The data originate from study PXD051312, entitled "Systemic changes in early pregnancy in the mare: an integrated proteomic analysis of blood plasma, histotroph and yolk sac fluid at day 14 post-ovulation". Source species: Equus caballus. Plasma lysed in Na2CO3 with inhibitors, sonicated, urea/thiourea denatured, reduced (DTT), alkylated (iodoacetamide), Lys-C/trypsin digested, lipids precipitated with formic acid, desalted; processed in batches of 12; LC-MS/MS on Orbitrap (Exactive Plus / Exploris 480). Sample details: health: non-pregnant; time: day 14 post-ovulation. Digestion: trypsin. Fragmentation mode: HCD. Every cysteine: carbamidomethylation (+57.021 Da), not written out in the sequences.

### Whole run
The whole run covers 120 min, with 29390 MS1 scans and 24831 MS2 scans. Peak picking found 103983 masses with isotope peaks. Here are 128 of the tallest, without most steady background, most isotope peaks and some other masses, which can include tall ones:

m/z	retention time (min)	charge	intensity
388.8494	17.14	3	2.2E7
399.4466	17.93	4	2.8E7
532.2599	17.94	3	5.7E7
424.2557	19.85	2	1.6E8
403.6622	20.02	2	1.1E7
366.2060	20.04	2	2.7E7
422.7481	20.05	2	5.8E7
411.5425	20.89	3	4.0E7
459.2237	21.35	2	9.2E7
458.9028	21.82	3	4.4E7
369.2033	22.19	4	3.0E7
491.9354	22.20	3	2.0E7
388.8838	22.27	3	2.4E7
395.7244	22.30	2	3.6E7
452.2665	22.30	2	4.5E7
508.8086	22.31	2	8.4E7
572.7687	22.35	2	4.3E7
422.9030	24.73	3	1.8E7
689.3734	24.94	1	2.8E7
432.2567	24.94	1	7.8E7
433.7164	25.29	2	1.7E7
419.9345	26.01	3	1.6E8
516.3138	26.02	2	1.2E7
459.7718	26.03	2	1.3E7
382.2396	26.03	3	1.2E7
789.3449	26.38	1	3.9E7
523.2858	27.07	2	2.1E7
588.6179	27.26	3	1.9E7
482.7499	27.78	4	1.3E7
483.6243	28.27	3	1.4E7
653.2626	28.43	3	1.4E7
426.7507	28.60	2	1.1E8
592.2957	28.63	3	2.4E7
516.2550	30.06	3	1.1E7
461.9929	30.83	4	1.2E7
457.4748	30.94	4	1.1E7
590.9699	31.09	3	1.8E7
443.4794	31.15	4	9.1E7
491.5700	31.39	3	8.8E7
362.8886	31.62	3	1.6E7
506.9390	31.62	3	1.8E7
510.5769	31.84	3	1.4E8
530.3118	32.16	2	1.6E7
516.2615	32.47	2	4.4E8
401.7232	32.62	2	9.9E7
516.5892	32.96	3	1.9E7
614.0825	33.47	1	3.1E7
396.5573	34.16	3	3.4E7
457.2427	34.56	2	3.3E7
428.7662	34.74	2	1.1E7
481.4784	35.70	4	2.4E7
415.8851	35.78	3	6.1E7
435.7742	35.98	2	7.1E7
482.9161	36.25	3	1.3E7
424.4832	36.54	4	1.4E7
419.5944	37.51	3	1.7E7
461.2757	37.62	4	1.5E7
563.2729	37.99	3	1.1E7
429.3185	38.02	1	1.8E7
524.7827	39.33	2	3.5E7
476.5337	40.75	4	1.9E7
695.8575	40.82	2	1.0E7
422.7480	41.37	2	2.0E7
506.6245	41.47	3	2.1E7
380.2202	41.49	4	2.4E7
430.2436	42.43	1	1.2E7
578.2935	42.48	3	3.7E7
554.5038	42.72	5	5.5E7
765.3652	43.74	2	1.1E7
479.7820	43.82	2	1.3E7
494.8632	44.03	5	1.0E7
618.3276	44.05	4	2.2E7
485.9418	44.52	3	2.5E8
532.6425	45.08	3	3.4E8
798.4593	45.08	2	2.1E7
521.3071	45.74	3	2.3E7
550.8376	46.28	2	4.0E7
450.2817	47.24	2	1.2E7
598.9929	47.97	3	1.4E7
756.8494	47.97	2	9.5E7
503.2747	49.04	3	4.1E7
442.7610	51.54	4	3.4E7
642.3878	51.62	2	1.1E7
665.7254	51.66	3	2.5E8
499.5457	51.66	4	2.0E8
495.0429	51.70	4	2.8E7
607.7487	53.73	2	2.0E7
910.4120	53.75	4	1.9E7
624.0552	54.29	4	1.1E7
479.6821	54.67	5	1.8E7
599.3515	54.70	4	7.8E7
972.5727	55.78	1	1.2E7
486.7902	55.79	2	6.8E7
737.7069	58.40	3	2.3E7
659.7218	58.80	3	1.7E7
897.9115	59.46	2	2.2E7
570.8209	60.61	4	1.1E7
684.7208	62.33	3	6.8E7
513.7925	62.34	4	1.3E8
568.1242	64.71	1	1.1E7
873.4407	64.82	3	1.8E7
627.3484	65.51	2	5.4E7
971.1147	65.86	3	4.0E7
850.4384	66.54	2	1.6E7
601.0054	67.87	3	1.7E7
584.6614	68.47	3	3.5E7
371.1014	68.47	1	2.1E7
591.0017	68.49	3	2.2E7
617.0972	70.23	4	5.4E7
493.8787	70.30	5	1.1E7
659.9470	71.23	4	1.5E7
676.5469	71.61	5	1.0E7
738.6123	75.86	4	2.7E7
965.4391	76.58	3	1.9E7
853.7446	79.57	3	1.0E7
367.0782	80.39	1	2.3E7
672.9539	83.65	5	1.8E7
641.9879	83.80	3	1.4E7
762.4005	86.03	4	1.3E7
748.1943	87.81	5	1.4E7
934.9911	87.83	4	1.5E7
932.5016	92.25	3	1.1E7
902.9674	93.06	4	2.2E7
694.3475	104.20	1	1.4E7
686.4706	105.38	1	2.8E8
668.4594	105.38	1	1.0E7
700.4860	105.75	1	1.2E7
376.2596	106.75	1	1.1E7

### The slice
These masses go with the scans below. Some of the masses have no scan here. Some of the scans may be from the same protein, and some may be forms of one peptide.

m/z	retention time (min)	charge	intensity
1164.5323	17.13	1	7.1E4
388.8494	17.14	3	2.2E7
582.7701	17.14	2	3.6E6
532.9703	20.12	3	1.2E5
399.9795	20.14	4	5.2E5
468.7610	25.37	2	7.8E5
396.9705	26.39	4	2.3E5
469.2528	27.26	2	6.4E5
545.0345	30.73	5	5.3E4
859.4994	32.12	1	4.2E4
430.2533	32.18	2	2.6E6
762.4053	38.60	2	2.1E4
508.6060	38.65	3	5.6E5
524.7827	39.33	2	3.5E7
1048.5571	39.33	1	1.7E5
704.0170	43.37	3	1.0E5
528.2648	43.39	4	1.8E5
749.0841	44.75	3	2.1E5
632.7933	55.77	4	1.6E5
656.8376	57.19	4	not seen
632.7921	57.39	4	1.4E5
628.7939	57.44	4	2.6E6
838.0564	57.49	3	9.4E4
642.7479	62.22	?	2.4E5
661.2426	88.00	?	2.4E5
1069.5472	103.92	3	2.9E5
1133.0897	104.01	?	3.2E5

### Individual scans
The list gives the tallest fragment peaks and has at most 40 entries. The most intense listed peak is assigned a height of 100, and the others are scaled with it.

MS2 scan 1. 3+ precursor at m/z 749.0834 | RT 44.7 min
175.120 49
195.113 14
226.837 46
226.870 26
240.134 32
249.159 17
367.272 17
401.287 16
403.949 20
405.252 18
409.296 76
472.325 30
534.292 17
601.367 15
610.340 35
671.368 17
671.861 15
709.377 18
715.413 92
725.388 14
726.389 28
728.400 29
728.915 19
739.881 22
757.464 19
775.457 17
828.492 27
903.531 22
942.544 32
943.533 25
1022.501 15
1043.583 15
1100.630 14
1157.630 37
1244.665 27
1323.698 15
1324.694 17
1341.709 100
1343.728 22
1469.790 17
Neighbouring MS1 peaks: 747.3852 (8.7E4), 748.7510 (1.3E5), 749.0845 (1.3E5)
Match: KYIEKIQPSGGTNINEALLR picked at isotope +1
Certainty: high
Not ruled out: none
Source protein: Inter-alpha-trypsin inhibitor heavy chain 2 (ITIH2, F7DAF6)
Fragment ions: [(1341.709, "y13"), (715.413, "y6"), (175.120, "y1"), (1157.630, "y11"), (942.544, "y8"), (472.325, "y4"), (726.389, "y14-H2O 2+"), (1244.665, "y12"), (828.492, "y7"), (903.531, "b7"), (757.464, "b6-H2O"), (405.252, "b3"), (671.368, "y13 2+"), (1469.790, "y14"), (534.292, "b4"), (1324.694, "y13-NH3"), (401.287, "y3"), (1043.583, "y9"), (1323.698, "y13-H2O"), (601.367, "y5")]

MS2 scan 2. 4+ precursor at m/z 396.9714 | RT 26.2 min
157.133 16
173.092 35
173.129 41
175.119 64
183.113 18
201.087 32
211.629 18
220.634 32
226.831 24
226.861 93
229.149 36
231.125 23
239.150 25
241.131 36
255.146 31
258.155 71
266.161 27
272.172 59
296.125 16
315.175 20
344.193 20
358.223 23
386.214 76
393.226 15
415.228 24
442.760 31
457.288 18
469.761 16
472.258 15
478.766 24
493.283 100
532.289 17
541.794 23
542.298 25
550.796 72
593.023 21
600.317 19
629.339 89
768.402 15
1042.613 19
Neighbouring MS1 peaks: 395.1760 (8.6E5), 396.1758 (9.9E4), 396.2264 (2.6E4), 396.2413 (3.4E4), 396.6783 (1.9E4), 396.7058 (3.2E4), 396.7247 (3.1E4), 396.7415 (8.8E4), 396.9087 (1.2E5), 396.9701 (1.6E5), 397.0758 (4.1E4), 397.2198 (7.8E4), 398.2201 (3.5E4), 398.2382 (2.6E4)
Match: TRQVDTVRPPYPR
Certainty: high
Not ruled out: none
Source protein: Vitronectin (VTN, F6V881)
Fragment ions: [(493.283, "y8 2+"), (629.339, "y5"), (386.214, "b3"), (550.796, "y9 2+"), (258.155, "b2"), (175.119, "y1"), (272.172, "y2"), (241.131, "b2-NH3"), (442.760, "y7 2+"), (255.146, "y2-NH3"), (542.298, "y9-H2O 2+ M+1"), (478.766, "b8 2+"), (541.794, "y9-H2O 2+"), (358.223, "a3"), (315.175, "y5 2+"), (600.317, "b5"), (532.289, "y4"), (469.761, "b8-H2O 2+"), (393.226, "y6 2+"), (768.402, "y6-NH3")]

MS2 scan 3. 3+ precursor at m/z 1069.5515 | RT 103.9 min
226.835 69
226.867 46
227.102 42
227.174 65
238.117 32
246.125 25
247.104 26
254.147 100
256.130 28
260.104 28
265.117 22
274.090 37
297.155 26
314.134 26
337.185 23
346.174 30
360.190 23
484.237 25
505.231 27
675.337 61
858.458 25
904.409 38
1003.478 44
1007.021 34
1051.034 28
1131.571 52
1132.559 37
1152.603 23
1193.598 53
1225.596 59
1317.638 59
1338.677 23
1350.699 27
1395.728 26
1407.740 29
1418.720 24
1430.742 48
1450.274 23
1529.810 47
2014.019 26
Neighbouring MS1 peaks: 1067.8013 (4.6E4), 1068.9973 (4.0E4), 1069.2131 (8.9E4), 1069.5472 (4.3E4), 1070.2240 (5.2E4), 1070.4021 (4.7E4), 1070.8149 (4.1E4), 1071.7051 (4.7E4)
Match: ATVVCLISDFSPSGLEVIWKVNDAVTNDR picked at isotope +1
Certainty: fairly high
Not ruled out: none
Source protein: Immmunoglobulin lambda light chain variable region (IGL, A0A0A1E933)
Fragment ions: [(254.147, "b3-H2O"), (675.337, "y6"), (1317.638, "y11"), (1193.598, "b11"), (1131.571, "y10"), (1430.742, "y12"), (1529.810, "y13"), (1003.478, "y9"), (904.409, "y8"), (1007.021, "y18 2+"), (505.231, "y4"), (484.237, "PSGLE internal")]

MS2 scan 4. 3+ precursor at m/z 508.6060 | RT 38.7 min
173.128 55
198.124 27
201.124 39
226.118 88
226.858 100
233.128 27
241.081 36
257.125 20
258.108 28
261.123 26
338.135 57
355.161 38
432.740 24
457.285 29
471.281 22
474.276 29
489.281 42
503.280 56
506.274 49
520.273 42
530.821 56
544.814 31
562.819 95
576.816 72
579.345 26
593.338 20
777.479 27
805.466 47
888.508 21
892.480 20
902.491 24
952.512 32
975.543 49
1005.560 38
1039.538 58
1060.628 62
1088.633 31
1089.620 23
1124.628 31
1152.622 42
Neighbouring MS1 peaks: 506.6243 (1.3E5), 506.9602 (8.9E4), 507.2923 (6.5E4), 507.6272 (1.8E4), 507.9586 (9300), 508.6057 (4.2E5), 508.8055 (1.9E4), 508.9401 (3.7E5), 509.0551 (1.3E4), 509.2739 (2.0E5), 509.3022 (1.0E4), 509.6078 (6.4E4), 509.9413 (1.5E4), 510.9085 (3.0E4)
Match: ISM[+15.9949]KIRPYFPQQ
Certainty: fairly high
Not ruled out: none
Source protein: Fibrinogen beta chain (FGB, F6PH38)
Fragment ions: [(576.816, "b9 2+"), (503.280, "b8 2+"), (173.128, "a2"), (1152.622, "b9"), (201.124, "b2"), (355.161, "y3-NH3"), (1005.560, "b8"), (1124.628, "a9"), (1088.633, "b9-CH4SO"), (258.108, "y2-NH3"), (257.125, "y2-H2O")]

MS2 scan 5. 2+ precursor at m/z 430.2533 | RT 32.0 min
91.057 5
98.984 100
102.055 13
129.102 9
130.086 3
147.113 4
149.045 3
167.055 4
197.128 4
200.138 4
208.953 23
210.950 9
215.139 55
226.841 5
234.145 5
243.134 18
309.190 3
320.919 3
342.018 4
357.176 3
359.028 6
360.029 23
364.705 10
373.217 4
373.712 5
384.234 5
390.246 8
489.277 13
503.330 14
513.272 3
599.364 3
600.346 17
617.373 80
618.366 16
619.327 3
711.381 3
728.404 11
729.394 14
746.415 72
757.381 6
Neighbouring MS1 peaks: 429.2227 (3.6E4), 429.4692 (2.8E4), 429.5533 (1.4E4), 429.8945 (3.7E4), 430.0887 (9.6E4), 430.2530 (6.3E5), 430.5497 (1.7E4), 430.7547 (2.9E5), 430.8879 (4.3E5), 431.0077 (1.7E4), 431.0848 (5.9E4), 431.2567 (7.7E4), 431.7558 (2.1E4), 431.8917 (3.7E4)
Match: LENLRSK
Certainty: high
Not ruled out: none
Source protein: Fibrinogen beta chain (FGB, F6PH38)
Fragment ions: [(617.373, "y5"), (746.415, "y6"), (215.139, "a2"), (243.134, "b2"), (600.346, "y5-NH3"), (729.394, "y6-NH3"), (503.330, "y4"), (102.055, "imm(E)"), (728.404, "y6-H2O"), (364.705, "y6-H2O 2+"), (129.102, "y1-H2O"), (390.246, "y3"), (373.712, "y6 2+"), (234.145, "y2"), (384.234, "NLR internal"), (147.113, "y1"), (373.217, "y3-NH3"), (309.190, "y5 2+"), (599.364, "y5-H2O"), (357.176, "b3"), (130.086, "y1-NH3")]

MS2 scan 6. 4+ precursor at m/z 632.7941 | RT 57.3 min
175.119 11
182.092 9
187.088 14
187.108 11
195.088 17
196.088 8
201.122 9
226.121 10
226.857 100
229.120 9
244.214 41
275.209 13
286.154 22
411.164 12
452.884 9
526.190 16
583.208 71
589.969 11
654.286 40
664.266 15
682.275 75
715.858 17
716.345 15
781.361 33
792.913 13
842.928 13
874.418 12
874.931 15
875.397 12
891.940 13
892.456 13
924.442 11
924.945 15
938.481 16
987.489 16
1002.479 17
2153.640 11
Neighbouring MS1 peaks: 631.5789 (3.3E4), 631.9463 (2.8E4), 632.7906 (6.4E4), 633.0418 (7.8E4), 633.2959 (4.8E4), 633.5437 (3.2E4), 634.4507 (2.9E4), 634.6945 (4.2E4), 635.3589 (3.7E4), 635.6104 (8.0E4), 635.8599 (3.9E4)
Match: HGTDDGVVWMNWKGSWYSM[+15.9949]KK
Certainty: fairly high
Not ruled out: none
Source protein: Fibrinogen beta chain (FGB, F6PH38)
Fragment ions: [(682.275, "b7"), (583.208, "b6"), (654.286, "a7"), (781.361, "b8"), (1002.479, "y8"), (715.858, "y11 2+"), (195.088, "b2"), (938.481, "y8-CH4SO"), (526.190, "b5"), (664.266, "b7-H2O"), (275.209, "y2"), (411.164, "b4"), (874.418, "y13 2+")]

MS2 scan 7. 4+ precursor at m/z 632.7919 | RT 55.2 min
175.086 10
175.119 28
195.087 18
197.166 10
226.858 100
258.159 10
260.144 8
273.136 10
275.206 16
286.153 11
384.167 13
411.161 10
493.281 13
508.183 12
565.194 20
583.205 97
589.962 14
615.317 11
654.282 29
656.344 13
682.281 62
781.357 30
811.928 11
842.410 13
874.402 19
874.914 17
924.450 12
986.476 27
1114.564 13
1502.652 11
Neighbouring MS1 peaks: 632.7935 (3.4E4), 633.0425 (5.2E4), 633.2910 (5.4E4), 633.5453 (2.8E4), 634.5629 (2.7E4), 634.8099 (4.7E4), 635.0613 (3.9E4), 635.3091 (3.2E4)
Same precursor as scan 6, but 2 min earlier. A modification may sit on another residue here, which would move the fragments between the two sites. Shared peaks include scan 6's b2, b4, b6, b7, b8, y2 and y13 2+.
Match: HGTDDGVVWM[+15.9949]NWKGSWYSMKK
Certainty: fairly high
Not ruled out: none
Source protein: Fibrinogen beta chain (FGB, F6PH38)
Fragment ions: [(583.205, "b6"), (682.281, "b7"), (781.357, "b8"), (654.282, "a7"), (986.476, "y8"), (565.194, "b6-H2O"), (874.402, "y13 2+"), (195.087, "b2"), (275.206, "y2"), (1114.564, "y9"), (493.281, "y4"), (656.344, "y5"), (842.410, "y6"), (508.183, "b5-H2O"), (286.153, "VW internal"), (411.161, "b4"), (258.159, "VW-CO internal"), (260.144, "MK internal")]

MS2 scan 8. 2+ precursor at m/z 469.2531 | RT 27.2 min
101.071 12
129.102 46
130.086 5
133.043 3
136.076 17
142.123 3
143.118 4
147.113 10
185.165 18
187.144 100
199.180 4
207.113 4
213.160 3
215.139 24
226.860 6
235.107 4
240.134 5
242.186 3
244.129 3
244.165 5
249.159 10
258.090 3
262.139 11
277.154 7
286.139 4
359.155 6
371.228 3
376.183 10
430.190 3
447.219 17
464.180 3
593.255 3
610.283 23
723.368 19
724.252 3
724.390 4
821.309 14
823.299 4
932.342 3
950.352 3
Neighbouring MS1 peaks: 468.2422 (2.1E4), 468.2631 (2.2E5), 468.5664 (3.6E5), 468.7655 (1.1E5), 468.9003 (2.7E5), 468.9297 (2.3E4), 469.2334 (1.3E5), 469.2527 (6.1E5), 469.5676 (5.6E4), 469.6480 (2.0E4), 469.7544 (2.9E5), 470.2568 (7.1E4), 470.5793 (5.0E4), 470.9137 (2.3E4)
Match: TLIYANN[+0.9840]K
Certainty: high
Not ruled out: none
Source protein: Immmunoglobulin lambda light chain variable region (IGL, A0A0A1E933)
Fragment ions: [(187.144, "a2"), (129.102, "y1-H2O"), (215.139, "b2"), (610.283, "y5"), (723.368, "y6"), (447.219, "y4"), (136.076, "imm(Y)"), (262.139, "y2"), (376.183, "y3"), (147.113, "y1"), (249.159, "IY-CO internal"), (277.154, "IY internal"), (359.155, "y3-NH3"), (130.086, "y1-NH3"), (235.107, "YA internal"), (207.113, "YA-CO internal"), (430.190, "y4-NH3"), (244.129, "y2-H2O"), (464.180, "YANN[+0.9840] internal"), (593.255, "y5-NH3")]

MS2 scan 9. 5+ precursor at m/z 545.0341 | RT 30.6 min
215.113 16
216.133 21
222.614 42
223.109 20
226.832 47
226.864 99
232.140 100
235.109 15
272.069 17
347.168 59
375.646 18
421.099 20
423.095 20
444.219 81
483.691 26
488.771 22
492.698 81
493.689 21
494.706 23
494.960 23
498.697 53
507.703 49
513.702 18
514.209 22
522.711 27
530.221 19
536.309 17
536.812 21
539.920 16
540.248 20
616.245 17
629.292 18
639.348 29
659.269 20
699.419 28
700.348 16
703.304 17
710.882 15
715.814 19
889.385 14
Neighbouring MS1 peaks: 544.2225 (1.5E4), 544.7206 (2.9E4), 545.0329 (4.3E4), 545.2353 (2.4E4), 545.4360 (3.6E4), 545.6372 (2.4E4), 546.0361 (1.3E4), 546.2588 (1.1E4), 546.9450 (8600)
Match: QCSKEDGGGWWYNRCHAANPN[+0.9840]GR
Certainty: fairly high
Not ruled out: none
Source protein: Fibrinogen beta chain (FGB, F6PH38)
Fragment ions: [(232.140, "y2"), (444.219, "y4"), (347.168, "y3"), (222.614, "y4 2+"), (715.814, "y12 2+"), (629.292, "y6"), (272.069, "b2-NH3"), (616.245, "b5-NH3"), (700.348, "y7"), (215.113, "y2-NH3")]

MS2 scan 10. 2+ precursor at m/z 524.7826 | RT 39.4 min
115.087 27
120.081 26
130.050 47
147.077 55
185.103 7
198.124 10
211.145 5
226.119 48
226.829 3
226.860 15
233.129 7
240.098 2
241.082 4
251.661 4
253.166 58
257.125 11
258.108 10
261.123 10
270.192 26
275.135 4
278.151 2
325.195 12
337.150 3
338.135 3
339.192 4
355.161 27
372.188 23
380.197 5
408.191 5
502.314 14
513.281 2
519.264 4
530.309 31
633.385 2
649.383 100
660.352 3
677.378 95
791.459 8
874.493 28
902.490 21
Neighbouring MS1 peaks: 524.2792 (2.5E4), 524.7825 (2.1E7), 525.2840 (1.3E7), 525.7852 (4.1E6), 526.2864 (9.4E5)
Relative to scan 4, this peptide measures about 475.25 Da lighter. Moved by the same mass, divided by the ion's charge: scan 4's b8 to 530.309 (b4 here), b9 to 677.378 (b5 here), b9 2+ to 339.192 (b5 2+ here).
Match: IRPYFPQQ
Certainty: high
Not ruled out: none
Source protein: Fibrinogen beta chain (FGB, F6PH38)
Fragment ions: [(649.383, "a5"), (677.378, "b5"), (253.166, "b2-NH3"), (147.077, "y1"), (226.119, "PQ internal"), (130.050, "y1-NH3"), (530.309, "b4"), (874.493, "a7"), (355.161, "y3-NH3"), (120.081, "imm(F)"), (270.192, "b2"), (372.188, "y3"), (902.490, "b7"), (502.314, "a4"), (257.125, "y2-H2O"), (261.123, "PY internal"), (258.108, "y2-NH3"), (198.124, "PQ-CO internal"), (233.129, "PY-CO internal"), (408.191, "PYF internal"), (275.135, "y2"), (339.192, "b5 2+"), (660.352, "b5-NH3"), (513.281, "b4-NH3")]

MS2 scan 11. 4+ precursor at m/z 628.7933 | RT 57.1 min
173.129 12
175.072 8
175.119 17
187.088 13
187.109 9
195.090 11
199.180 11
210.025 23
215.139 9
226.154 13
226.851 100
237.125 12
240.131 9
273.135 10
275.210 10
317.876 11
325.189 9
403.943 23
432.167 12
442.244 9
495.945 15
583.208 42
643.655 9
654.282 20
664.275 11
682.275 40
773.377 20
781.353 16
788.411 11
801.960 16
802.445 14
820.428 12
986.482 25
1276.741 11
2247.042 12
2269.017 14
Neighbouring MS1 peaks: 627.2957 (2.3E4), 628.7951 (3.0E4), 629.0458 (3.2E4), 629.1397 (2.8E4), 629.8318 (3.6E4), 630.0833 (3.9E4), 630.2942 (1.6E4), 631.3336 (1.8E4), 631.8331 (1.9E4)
Against scan 7, the neutral mass is about 15.99 Da lighter. Recurring here: scan 7's b2, b6, b7, b8, y2 and y8.
Match: HGTDDGVVWMNWKGSWYSMKK
Certainty: fairly high
Not ruled out: none
Source protein: Fibrinogen beta chain (FGB, F6PH38)
Fragment ions: [(583.208, "b6"), (682.275, "b7"), (986.482, "y8"), (773.377, "y12 2+"), (781.353, "b8"), (195.090, "b2"), (664.275, "b7-H2O"), (275.210, "y2"), (442.244, "GVVW internal")]

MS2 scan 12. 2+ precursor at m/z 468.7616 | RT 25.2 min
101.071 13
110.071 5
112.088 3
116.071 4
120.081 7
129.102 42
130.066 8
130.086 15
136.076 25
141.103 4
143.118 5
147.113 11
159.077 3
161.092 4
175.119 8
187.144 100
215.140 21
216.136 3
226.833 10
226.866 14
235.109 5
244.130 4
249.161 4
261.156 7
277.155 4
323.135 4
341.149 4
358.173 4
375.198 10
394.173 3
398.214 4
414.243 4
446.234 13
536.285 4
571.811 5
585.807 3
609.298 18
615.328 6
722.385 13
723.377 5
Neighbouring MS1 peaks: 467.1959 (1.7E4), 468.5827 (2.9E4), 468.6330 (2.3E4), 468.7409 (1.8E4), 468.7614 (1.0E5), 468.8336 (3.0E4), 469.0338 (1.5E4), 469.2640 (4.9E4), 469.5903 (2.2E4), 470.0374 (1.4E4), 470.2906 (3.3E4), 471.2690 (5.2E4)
Against scan 8, the neutral mass is about 0.98 Da lighter. Recurring here: scan 8's b2 and y1. Shifted by that mass: scan 8's y2 to 261.156, y3 to 375.198, y4 to 446.234, y5 to 609.298, y6 to 722.385.
Match: TLIYANNK
Certainty: high
Not ruled out: none
Source protein: Immmunoglobulin lambda light chain variable region (IGL, A0A0A1E933)
Fragment ions: [(187.144, "a2"), (129.102, "y1-H2O"), (136.076, "imm(Y)"), (215.140, "b2"), (609.298, "y5"), (130.086, "y1-NH3"), (722.385, "y6"), (446.234, "y4"), (147.113, "y1"), (375.198, "y3"), (261.156, "y2"), (235.109, "YA internal"), (244.130, "y2-NH3"), (249.161, "IY-CO internal"), (277.155, "IY internal"), (358.173, "y3-NH3")]

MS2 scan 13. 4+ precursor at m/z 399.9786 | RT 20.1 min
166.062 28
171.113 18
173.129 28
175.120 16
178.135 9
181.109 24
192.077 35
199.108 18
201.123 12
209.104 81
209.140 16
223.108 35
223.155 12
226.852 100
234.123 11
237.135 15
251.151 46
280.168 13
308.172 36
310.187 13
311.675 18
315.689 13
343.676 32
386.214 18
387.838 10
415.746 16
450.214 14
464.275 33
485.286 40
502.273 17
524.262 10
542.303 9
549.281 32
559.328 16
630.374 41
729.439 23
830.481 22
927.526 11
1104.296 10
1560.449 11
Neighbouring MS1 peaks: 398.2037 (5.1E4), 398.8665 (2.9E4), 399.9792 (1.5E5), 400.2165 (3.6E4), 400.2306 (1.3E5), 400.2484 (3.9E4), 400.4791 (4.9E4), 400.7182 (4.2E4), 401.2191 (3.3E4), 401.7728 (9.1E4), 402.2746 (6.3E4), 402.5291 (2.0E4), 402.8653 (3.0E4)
Match: AHVSFKPTVAQQRK
Certainty: high
Not ruled out: none
Source protein: Inter-alpha-trypsin inhibitor heavy chain 2 (ITIH2, F7DAF6)
Fragment ions: [(209.104, "b2"), (630.374, "y5"), (308.172, "b3"), (464.275, "y8 2+"), (181.109, "a2"), (729.439, "y6"), (830.481, "y7"), (559.328, "y4"), (415.746, "y7 2+"), (280.168, "y4 2+"), (315.689, "y5 2+"), (927.526, "y8"), (524.262, "b5-H2O"), (542.303, "y4-NH3")]

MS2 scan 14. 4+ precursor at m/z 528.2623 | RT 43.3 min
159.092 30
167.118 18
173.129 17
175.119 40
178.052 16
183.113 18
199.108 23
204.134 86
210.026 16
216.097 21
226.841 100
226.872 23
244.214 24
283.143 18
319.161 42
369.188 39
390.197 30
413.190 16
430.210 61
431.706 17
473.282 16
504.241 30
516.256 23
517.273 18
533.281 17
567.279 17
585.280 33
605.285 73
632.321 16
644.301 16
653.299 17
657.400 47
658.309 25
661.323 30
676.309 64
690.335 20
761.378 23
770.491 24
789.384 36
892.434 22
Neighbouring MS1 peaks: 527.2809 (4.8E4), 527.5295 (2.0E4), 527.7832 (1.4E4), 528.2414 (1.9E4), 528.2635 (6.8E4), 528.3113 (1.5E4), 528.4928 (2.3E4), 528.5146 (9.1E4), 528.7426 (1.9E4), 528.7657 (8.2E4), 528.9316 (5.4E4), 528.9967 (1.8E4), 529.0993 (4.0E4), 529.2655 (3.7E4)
Match: KWDPYKQGFGNIATNADGK
Certainty: fairly high
Not ruled out: none
Source protein: Fibrinogen beta chain (FGB, F6PH38)
Fragment ions: [(204.134, "y2"), (605.285, "y6"), (430.210, "b3"), (319.161, "y3"), (661.323, "b11 2+"), (390.197, "y4"), (159.092, "imm(W)"), (504.241, "y5"), (658.309, "y7-H2O"), (690.335, "b5"), (517.273, "PYKQ internal"), (567.279, "b9-NH3 2+"), (413.190, "b3-NH3")]

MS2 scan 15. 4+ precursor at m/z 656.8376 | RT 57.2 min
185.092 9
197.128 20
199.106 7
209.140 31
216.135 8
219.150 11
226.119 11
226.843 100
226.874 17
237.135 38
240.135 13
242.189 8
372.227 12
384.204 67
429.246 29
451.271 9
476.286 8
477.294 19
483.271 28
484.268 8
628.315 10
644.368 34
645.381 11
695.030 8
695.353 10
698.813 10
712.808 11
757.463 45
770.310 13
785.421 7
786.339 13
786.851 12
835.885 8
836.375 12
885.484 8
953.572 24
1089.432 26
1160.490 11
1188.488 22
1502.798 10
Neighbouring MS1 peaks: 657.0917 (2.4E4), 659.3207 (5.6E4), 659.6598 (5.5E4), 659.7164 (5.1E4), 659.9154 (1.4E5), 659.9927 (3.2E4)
Match: FVHVPDTFDGHFDGVPVISKGPQK picked at isotope +1
Certainty: fairly high
Not ruled out: none
Source protein: Inter-alpha-trypsin inhibitor heavy chain 2 (ITIH2, F7DAF6)
Fragment ions: [(384.204, "b3"), (757.463, "y7"), (644.368, "y6"), (429.246, "y4"), (483.271, "b4"), (953.572, "y9"), (477.294, "y9 2+"), (786.339, "b14 2+"), (372.227, "y3"), (219.150, "a2"), (695.353, "b6"), (835.885, "b15 2+")]

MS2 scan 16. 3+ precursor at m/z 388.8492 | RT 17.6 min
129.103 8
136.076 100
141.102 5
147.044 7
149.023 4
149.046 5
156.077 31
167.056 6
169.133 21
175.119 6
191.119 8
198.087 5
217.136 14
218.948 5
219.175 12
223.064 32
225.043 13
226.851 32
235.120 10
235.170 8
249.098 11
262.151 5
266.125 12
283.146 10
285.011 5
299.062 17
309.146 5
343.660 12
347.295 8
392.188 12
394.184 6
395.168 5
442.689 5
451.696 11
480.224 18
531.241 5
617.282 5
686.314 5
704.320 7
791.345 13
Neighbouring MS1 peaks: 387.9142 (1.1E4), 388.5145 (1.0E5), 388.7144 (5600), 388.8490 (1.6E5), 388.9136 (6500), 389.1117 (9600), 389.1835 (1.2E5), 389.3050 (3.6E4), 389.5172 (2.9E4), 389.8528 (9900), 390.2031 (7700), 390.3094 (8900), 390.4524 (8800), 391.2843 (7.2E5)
Match: IMQSSHSMSR picked at isotope +1
Certainty: high
Not ruled out: none
Source protein: Attractin (ATRN, F6YWX3)
Fragment ions: [(480.224, "y4"), (217.136, "a2"), (791.345, "y7"), (343.660, "y6-H2O 2+"), (451.696, "b8 2+"), (704.320, "y6"), (175.119, "y1"), (442.689, "b8-H2O 2+"), (617.282, "y5"), (262.151, "y2"), (309.146, "y5 2+")]

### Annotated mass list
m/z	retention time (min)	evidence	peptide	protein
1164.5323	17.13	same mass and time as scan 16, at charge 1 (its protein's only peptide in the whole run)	IMQSSHSMSR picked at isotope +1	ATRN (rests on one peptide)
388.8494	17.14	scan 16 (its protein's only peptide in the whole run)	IMQSSHSMSR picked at isotope +1	ATRN (rests on one peptide)
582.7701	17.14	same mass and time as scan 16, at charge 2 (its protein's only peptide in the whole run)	IMQSSHSMSR picked at isotope +1	ATRN (rests on one peptide)
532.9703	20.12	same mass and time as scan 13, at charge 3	AHVSFKPTVAQQRK	ITIH2
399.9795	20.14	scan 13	AHVSFKPTVAQQRK	ITIH2
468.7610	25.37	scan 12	TLIYANNK	IGL
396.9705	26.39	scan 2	TRQVDTVRPPYPR	VTN
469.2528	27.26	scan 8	TLIYANN[+0.9840]K	IGL
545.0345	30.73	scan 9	QCSKEDGGGWWYNRCHAANPN[+0.9840]GR	FGB
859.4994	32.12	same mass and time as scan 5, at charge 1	LENLRSK	FGB
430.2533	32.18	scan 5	LENLRSK	FGB
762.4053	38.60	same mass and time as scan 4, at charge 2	ISM[+15.9949]KIRPYFPQQ	FGB
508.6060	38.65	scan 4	ISM[+15.9949]KIRPYFPQQ	FGB
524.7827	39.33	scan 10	IRPYFPQQ	FGB
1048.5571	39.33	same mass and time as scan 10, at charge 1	IRPYFPQQ	FGB
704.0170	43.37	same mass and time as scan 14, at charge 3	KWDPYKQGFGNIATNADGK	FGB
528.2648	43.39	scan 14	KWDPYKQGFGNIATNADGK	FGB
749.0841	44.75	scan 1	KYIEKIQPSGGTNINEALLR picked at isotope +1	ITIH2
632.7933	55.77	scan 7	HGTDDGVVWM[+15.9949]NWKGSWYSMKK	FGB
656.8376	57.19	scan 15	FVHVPDTFDGHFDGVPVISKGPQK picked at isotope +1	ITIH2
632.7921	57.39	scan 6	HGTDDGVVWMNWKGSWYSM[+15.9949]KK	FGB
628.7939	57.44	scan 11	HGTDDGVVWMNWKGSWYSMKK	FGB
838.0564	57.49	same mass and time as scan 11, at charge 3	HGTDDGVVWMNWKGSWYSMKK	FGB
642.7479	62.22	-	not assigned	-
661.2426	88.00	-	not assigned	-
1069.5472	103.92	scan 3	ATVVCLISDFSPSGLEVIWKVNDAVTNDR picked at isotope +1	IGL
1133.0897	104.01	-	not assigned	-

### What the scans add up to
- Scans 1, 13 and 15: 3 peptides of Inter-alpha-trypsin inhibitor heavy chain 2 (ITIH2, F7DAF6). These scans cover residues 223-260 and 375-394 of its 946 residues.
- Scans 3, 8 and 12: 2 peptides of Immmunoglobulin lambda light chain variable region (IGL, A0A0A1E933). These scans cover residues 64-71 and 152-180 of its 223 residues.
- Scans 4, 5, 6, 7, 9, 10, 11 and 14: 6 peptides of Fibrinogen beta chain (FGB, F6PH38). These scans cover residues 206-212, 299-317, 427-449 and 463-495 of its 495 residues.